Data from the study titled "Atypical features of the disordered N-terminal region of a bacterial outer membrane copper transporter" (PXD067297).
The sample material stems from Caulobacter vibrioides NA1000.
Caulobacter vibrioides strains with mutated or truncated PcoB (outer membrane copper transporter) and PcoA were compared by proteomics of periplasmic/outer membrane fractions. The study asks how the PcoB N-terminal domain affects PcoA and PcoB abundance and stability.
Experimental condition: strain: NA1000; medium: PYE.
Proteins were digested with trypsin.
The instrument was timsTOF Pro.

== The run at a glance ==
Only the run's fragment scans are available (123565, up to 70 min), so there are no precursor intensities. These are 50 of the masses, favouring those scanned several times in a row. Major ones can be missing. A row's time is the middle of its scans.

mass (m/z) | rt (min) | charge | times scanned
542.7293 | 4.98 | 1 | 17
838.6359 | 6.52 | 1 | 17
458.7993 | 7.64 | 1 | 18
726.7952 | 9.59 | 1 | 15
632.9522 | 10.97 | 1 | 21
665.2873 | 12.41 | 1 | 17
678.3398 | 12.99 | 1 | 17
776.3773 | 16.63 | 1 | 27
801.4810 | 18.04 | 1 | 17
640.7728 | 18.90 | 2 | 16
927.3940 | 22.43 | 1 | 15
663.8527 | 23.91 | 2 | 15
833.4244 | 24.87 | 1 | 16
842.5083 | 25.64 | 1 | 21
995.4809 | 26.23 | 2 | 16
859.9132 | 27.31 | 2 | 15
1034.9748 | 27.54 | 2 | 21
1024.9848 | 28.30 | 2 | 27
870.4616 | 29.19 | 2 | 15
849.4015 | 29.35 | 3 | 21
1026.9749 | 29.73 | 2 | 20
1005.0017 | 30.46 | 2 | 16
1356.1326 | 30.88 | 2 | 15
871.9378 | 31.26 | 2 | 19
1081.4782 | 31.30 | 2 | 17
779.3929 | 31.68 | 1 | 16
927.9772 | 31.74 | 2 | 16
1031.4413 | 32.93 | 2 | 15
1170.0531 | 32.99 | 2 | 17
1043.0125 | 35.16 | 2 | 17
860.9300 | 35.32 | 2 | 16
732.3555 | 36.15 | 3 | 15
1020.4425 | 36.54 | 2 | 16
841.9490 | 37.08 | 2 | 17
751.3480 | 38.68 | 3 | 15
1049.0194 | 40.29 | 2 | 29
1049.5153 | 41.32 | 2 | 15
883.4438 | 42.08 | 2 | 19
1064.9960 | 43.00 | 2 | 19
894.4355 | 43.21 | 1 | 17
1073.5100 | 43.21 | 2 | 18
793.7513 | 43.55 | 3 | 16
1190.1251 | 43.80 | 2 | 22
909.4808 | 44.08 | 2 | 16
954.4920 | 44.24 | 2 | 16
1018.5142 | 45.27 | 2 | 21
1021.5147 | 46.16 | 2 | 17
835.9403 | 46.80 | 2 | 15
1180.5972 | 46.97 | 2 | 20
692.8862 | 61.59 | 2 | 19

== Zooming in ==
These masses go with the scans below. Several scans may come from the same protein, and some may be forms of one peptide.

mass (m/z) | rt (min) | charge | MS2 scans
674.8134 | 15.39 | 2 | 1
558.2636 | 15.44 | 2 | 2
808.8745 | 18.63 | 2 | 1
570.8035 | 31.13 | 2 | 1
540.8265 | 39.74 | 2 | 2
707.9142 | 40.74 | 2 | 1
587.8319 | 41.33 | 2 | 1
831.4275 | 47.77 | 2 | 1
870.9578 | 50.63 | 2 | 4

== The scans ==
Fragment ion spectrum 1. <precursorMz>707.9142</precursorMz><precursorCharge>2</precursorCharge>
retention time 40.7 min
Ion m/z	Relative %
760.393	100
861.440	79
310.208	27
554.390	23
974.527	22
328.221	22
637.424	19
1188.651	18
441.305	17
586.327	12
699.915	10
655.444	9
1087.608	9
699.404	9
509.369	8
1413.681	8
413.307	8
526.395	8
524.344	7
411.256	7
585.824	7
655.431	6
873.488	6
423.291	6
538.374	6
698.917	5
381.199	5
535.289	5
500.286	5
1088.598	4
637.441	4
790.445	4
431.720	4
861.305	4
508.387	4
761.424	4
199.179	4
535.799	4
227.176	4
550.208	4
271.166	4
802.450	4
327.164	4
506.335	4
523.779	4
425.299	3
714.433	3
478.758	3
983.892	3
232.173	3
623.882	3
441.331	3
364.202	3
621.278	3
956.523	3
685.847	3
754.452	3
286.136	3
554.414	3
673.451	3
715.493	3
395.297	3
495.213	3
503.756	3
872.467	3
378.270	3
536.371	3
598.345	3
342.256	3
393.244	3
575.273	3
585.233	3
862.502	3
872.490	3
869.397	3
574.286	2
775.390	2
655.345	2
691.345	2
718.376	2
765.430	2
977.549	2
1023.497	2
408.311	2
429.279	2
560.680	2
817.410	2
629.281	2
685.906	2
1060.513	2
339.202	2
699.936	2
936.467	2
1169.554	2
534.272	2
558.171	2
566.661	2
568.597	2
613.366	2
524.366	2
Peptide: LLTLLTPQTASTR (firm)
Source protein: TonB-dependent outer membrane receptor (CCNA_02106, A0A0H3C874)
Peak annotations: 760.393 -> y7 | 861.440 -> y8 | 310.208 -> b3-H2O | 554.390 -> b5 | 974.527 -> y9 | 328.221 -> b3 | 637.424 -> b6-H2O | 1188.651 -> y11 | 441.305 -> b4 | 586.327 -> y11-NH3²⁺ | 655.444 -> b6 | 1087.608 -> y10 | 699.404 -> parent-NH3²⁺ | 526.395 -> a5 | 585.824 -> y11-H2O²⁺ | 423.291 -> b4-H2O | 698.917 -> parent-H2O²⁺ | 535.289 -> y5 | 199.179 -> a2 | 535.799 -> y10-NH3²⁺ | 227.176 -> b2 | 327.164 -> internal-TPQ | 478.758 -> y9-H2O²⁺ | 956.523 -> y9-H2O | 536.371 -> b5-H2O

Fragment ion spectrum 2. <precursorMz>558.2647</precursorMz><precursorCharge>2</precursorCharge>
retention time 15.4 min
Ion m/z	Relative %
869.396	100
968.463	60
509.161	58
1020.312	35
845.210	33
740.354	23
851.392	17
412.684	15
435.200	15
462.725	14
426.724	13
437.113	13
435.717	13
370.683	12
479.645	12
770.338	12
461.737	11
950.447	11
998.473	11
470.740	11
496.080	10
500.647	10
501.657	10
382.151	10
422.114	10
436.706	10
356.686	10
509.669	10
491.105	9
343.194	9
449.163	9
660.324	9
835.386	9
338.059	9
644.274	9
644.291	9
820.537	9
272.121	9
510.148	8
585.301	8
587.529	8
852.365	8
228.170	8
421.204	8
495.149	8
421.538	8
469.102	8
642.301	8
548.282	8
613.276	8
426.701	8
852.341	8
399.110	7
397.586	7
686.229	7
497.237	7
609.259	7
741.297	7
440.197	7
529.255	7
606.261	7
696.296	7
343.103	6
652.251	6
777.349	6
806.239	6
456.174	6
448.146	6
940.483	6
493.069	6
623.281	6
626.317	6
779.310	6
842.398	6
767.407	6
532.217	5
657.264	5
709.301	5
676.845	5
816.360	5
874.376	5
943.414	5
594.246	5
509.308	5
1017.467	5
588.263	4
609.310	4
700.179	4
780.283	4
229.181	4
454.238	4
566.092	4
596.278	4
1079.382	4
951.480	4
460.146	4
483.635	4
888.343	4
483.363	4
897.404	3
Peptide: VKDEGPNEVE (firm)
Source protein: TonB-dependent outer membrane receptor (CCNA_02106, A0A0H3C874)
Peak annotations: 869.396 -> b8 | 968.463 -> b9 | 740.354 -> b7 | 851.392 -> b8-H2O | 435.200 -> b8²⁺ | 370.683 -> b7²⁺ | 950.447 -> b9-H2O | 343.194 -> b3 | 644.291 -> y6 | 852.365 -> b8-NH3 | 228.170 -> b2 | 529.255 -> b5 | 626.317 -> b6 | 454.238 -> b4-H2O | 888.343 -> y8

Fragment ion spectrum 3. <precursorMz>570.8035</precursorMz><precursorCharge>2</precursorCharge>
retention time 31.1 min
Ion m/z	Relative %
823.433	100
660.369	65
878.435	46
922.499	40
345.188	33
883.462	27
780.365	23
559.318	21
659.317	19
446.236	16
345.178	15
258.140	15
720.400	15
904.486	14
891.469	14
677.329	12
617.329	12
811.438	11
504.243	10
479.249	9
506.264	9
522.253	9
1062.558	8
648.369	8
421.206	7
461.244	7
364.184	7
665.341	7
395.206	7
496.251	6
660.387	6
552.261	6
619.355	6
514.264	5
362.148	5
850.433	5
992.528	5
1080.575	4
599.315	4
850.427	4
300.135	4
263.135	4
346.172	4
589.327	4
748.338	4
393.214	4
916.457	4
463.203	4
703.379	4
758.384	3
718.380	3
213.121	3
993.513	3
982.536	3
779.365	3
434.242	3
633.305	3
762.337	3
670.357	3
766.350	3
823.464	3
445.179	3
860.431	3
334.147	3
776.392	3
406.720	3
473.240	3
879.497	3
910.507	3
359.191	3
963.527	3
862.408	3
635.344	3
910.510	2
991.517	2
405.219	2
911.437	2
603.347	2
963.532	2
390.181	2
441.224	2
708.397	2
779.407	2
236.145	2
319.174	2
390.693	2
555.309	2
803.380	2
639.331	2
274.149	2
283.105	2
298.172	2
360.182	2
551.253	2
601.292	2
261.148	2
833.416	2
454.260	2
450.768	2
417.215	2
Peptide: none found

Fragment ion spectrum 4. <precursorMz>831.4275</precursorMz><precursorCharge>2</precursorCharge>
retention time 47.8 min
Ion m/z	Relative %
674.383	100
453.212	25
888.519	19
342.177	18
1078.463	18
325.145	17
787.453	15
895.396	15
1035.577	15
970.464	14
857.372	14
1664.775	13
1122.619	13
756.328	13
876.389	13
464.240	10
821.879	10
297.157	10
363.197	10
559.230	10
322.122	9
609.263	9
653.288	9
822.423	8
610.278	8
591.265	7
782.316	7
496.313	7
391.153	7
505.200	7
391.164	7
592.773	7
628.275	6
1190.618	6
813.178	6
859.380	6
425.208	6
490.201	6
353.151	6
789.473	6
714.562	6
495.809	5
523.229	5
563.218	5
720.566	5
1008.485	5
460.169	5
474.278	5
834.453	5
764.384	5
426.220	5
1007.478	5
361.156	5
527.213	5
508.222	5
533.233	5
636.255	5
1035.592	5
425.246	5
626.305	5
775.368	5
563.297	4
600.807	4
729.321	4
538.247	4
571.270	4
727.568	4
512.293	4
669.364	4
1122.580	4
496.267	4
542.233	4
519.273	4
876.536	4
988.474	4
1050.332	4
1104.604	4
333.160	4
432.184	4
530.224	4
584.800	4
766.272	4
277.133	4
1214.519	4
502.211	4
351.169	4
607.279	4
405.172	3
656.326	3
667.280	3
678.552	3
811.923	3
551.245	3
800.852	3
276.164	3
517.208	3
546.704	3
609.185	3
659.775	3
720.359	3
Peptide: [Gln->pyro-Glu]-QNVQSSFTLPLTSTR (firm)
Source protein: TonB-dependent outer membrane receptor (CCNA_02106, A0A0H3C874)
Peak annotations: 674.383 -> y6 | 453.212 -> b4 | 888.519 -> y8 | 342.177 -> internal-NVQ | 325.145 -> b3 | 787.453 -> y7 | 1035.577 -> y9 | 970.464 -> b9-H2O | 857.372 -> b8-H2O | 1122.619 -> y10 | 756.328 -> b7-H2O | 464.240 -> y4 | 297.157 -> a3 | 363.197 -> y3 | 609.263 -> b6-H2O | 822.423 -> parent-H2O²⁺ | 669.364 -> y12²⁺ | 988.474 -> b9 | 1104.604 -> y10-H2O | 276.164 -> y2

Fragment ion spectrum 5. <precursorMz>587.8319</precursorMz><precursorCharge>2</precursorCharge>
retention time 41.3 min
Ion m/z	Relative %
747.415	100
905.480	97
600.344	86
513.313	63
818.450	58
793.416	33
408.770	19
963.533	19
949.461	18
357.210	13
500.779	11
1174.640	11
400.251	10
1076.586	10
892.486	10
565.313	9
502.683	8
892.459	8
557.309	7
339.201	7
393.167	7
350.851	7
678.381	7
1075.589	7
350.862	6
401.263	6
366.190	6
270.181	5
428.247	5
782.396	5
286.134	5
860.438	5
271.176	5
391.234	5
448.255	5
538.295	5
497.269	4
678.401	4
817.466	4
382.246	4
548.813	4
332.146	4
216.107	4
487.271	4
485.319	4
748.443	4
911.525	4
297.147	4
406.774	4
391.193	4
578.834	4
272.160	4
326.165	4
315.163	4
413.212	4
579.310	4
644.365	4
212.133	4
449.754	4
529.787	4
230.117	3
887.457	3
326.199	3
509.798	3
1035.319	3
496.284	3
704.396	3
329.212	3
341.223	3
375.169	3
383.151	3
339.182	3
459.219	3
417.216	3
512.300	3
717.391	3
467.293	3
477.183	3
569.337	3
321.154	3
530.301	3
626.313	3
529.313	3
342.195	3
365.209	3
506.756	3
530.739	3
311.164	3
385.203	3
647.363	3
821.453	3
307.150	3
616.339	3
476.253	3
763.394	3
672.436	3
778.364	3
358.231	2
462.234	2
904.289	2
Peptide: VGLSAFSPLAGR (firm)
Source protein: TonB-dependent outer membrane receptor (CCNA_02106, A0A0H3C874)
Peak annotations: 747.415 -> y7 | 905.480 -> y9 | 600.344 -> y6 | 513.313 -> y5 | 818.450 -> y8 | 357.210 -> b4 | 500.779 -> y10-H2O²⁺ | 400.251 -> a5 | 557.309 -> b6-H2O | 339.201 -> b4-H2O | 1075.589 -> y11 | 270.181 -> b3 | 428.247 -> b5 | 538.295 -> y11²⁺ | 578.834 -> parent-H2O²⁺ | 272.160 -> internal-LSA | 579.310 -> parent-NH3²⁺ | 529.787 -> y11-NH3²⁺ | 887.457 -> y9-H2O | 496.284 -> y5-NH3 | 365.209 -> y7-H2O²⁺

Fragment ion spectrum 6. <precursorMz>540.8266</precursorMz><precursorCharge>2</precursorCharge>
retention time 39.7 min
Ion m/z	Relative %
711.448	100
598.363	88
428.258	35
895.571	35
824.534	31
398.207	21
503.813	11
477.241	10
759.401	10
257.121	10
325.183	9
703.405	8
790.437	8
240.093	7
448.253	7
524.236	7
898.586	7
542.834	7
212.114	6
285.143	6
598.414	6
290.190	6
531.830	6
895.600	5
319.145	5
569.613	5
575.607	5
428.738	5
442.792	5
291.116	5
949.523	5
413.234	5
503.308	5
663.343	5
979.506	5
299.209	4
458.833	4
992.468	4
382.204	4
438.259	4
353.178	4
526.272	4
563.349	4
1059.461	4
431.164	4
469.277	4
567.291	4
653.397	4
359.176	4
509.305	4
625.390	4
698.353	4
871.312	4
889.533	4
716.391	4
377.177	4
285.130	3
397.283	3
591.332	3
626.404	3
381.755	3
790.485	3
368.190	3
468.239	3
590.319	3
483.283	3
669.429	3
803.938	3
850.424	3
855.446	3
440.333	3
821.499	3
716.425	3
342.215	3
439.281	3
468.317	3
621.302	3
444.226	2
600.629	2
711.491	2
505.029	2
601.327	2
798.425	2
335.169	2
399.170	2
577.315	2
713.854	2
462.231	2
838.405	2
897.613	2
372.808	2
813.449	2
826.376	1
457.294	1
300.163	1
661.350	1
Peptide: GQALLGLPGVR (firm)
Source protein: TonB-dependent outer membrane receptor (CCNA_02106, A0A0H3C874)
Peak annotations: 711.448 -> y7 | 598.363 -> y6 | 428.258 -> y4 | 895.571 -> y9 | 824.534 -> y8 | 503.813 -> y10-NH3²⁺ | 257.121 -> b3 | 325.183 -> internal-GLPG | 790.437 -> b9-NH3 | 240.093 -> b3-NH3 | 531.830 -> parent-H2O²⁺ | 353.178 -> b4-NH3 | 653.397 -> b7 | 483.283 -> b5

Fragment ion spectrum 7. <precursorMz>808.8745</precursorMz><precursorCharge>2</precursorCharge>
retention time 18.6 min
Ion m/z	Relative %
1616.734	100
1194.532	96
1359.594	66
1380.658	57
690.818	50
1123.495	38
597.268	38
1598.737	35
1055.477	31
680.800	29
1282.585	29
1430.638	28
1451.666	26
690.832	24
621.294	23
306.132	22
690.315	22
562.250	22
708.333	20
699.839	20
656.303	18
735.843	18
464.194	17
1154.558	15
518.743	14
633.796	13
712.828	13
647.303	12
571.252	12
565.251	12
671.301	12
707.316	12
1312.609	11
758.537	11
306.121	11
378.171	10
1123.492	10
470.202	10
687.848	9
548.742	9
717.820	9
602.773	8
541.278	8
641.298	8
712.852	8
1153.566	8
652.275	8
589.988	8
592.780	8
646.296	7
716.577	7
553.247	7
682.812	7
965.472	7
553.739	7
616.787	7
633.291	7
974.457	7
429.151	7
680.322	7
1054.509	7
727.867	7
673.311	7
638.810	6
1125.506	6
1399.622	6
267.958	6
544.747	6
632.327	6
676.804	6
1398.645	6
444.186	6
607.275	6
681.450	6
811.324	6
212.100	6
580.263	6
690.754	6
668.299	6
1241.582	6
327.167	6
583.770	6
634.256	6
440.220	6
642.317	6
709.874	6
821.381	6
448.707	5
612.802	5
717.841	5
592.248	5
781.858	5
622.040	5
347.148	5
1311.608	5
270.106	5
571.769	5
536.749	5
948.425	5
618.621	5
Peptide: SVAPDTAHSVSTSASAE (firm)
Source protein: TonB-dependent outer membrane receptor (CCNA_02106, A0A0H3C874)
Peak annotations: 1616.734 -> parent | 1359.594 -> y14 | 1380.658 -> b15-H2O | 690.818 -> b15-H2O²⁺ | 1430.638 -> y15 | 1451.666 -> b16-H2O | 306.132 -> y3 | 699.839 -> b15²⁺ | 656.303 -> b14²⁺ | 464.194 -> y5 | 647.303 -> b14-H2O²⁺ | 565.251 -> y6 | 671.301 -> y14-H2O²⁺ | 1153.566 -> b12 | 652.275 -> y7 | 965.472 -> b10 | 1398.645 -> b15 | 634.256 -> y7-H2O | 642.317 -> b7 | 1311.608 -> b14

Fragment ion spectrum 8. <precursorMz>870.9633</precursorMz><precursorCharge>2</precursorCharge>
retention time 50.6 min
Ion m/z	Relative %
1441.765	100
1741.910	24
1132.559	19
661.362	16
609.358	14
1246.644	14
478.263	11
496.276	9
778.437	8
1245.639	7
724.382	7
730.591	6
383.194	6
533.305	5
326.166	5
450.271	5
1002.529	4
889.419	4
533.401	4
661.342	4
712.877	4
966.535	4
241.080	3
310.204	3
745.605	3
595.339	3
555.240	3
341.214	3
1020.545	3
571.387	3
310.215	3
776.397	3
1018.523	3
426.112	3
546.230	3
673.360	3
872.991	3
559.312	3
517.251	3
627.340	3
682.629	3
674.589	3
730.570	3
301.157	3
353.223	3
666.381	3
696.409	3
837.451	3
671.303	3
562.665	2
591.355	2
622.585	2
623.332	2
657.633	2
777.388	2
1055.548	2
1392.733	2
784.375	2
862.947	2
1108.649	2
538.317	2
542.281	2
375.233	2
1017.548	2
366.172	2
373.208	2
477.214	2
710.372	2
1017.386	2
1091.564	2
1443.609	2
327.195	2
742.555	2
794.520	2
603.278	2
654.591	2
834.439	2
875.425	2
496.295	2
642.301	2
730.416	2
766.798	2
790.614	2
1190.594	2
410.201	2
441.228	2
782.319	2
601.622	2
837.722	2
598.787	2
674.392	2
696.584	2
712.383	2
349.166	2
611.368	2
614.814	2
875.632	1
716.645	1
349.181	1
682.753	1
Peptide: EGLPVLDQLDGAAISSR (firm)
Source protein: TonB-dependent outer membrane receptor (CCNA_02106, A0A0H3C874)
Peak annotations: 1441.765 -> y14 | 1132.559 -> y11 | 661.362 -> y7 | 609.358 -> b6 | 478.263 -> b5-H2O | 496.276 -> b5 | 1245.639 -> y12 | 724.382 -> b7 | 533.305 -> y5 | 712.877 -> y14-NH3²⁺ | 776.397 -> y8 | 666.381 -> internal-PVLDQL | 591.355 -> b6-H2O | 623.332 -> y12²⁺ | 1392.733 -> b14 | 1017.548 -> y10 | 834.439 -> b8-H2O | 1190.594 -> b12-H2O | 712.383 -> y14-H2O²⁺ | 614.814 -> y12-NH3²⁺ | 349.181 -> y3

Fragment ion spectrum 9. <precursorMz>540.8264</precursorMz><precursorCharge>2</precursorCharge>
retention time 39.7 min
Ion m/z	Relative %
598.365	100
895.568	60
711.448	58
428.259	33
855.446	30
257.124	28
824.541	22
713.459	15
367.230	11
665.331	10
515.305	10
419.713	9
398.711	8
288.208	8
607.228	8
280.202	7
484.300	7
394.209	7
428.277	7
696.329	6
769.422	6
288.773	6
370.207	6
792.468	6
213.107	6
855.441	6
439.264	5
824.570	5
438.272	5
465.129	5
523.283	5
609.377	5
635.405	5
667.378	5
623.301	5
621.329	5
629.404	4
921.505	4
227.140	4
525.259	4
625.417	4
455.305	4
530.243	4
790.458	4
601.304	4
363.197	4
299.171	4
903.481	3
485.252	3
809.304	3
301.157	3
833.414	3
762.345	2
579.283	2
Same precursor as scan 6 and at about the same time. The peaks in common include that scan's b3, y4, y6, y7 and y9.
Peptide: GQALLGLPGVR (firm)
Source protein: TonB-dependent outer membrane receptor (CCNA_02106, A0A0H3C874)
Peak annotations: 598.365 -> y6 | 895.568 -> y9 | 711.448 -> y7 | 428.259 -> y4 | 257.124 -> b3 | 367.230 -> internal-LPGV | 370.207 -> b4 | 523.283 -> b6-NH3

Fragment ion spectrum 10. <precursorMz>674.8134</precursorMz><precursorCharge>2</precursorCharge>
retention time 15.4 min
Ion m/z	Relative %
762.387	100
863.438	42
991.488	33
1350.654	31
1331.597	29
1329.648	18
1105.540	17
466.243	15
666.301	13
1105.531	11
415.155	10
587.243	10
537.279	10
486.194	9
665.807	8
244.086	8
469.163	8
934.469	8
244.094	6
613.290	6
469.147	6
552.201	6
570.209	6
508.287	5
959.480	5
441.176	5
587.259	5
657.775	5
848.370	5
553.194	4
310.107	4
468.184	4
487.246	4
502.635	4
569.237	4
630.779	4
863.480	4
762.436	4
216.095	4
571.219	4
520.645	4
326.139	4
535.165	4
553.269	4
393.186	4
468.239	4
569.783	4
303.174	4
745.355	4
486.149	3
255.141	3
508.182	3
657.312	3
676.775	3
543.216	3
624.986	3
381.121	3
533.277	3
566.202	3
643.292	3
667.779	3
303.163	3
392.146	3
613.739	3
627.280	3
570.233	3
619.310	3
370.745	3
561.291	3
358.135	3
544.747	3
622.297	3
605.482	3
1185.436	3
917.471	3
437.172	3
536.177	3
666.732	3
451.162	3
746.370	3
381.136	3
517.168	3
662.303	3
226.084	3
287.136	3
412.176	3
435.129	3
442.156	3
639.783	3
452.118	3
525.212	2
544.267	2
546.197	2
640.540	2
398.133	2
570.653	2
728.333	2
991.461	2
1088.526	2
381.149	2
Peptide: DQNGATPQAYQR (firm)
Source protein: TonB-dependent outer membrane receptor (CCNA_02106, A0A0H3C874)
Peak annotations: 762.387 -> y6 | 863.438 -> y7 | 991.488 -> y9 | 1105.540 -> y10 | 466.243 -> y3 | 666.301 -> parent-NH3²⁺ | 415.155 -> b4 | 587.243 -> b6 | 537.279 -> y4 | 486.194 -> b5 | 665.807 -> parent-H2O²⁺ | 469.163 -> b5-NH3 | 934.469 -> y8 | 244.094 -> b2 | 570.209 -> b6-NH3 | 468.184 -> b5-H2O | 487.246 -> y9-H2O²⁺ | 569.237 -> b6-H2O | 216.095 -> a2 | 553.269 -> y10²⁺ | 303.174 -> y2 | 745.355 -> y6-NH3 | 358.135 -> b3 | 226.084 -> b2-H2O | 544.267 -> y10-H2O²⁺ | 398.133 -> b4-NH3 | 1088.526 -> y10-NH3

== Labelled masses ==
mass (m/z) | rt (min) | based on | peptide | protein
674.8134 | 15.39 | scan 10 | DQNGATPQAYQR | TonB-dependent outer membrane receptor (A0A0H3C874)
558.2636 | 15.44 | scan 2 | VKDEGPNEVE | TonB-dependent outer membrane receptor (A0A0H3C874)
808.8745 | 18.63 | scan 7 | SVAPDTAHSVSTSASAE | TonB-dependent outer membrane receptor (A0A0H3C874)
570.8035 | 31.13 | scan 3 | unassigned | -
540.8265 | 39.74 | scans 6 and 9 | GQALLGLPGVR | TonB-dependent outer membrane receptor (A0A0H3C874)
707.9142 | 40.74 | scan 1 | LLTLLTPQTASTR | TonB-dependent outer membrane receptor (A0A0H3C874)
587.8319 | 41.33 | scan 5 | VGLSAFSPLAGR | TonB-dependent outer membrane receptor (A0A0H3C874)
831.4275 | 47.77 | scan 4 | [Gln->pyro-Glu]-QNVQSSFTLPLTSTR | TonB-dependent outer membrane receptor (A0A0H3C874)
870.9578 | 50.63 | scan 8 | EGLPVLDQLDGAAISSR | TonB-dependent outer membrane receptor (A0A0H3C874)

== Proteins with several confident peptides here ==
- Scans 1, 2, 4, 5, 6, 7, 8, 9 and 10: 8 peptides of TonB-dependent outer membrane receptor (CCNA_02106, A0A0H3C874). These scans cover residues 43-52, 90-102, 268-279, 325-335, 435-451, 499-513, 779-795 and 890-901 of its 919 residues.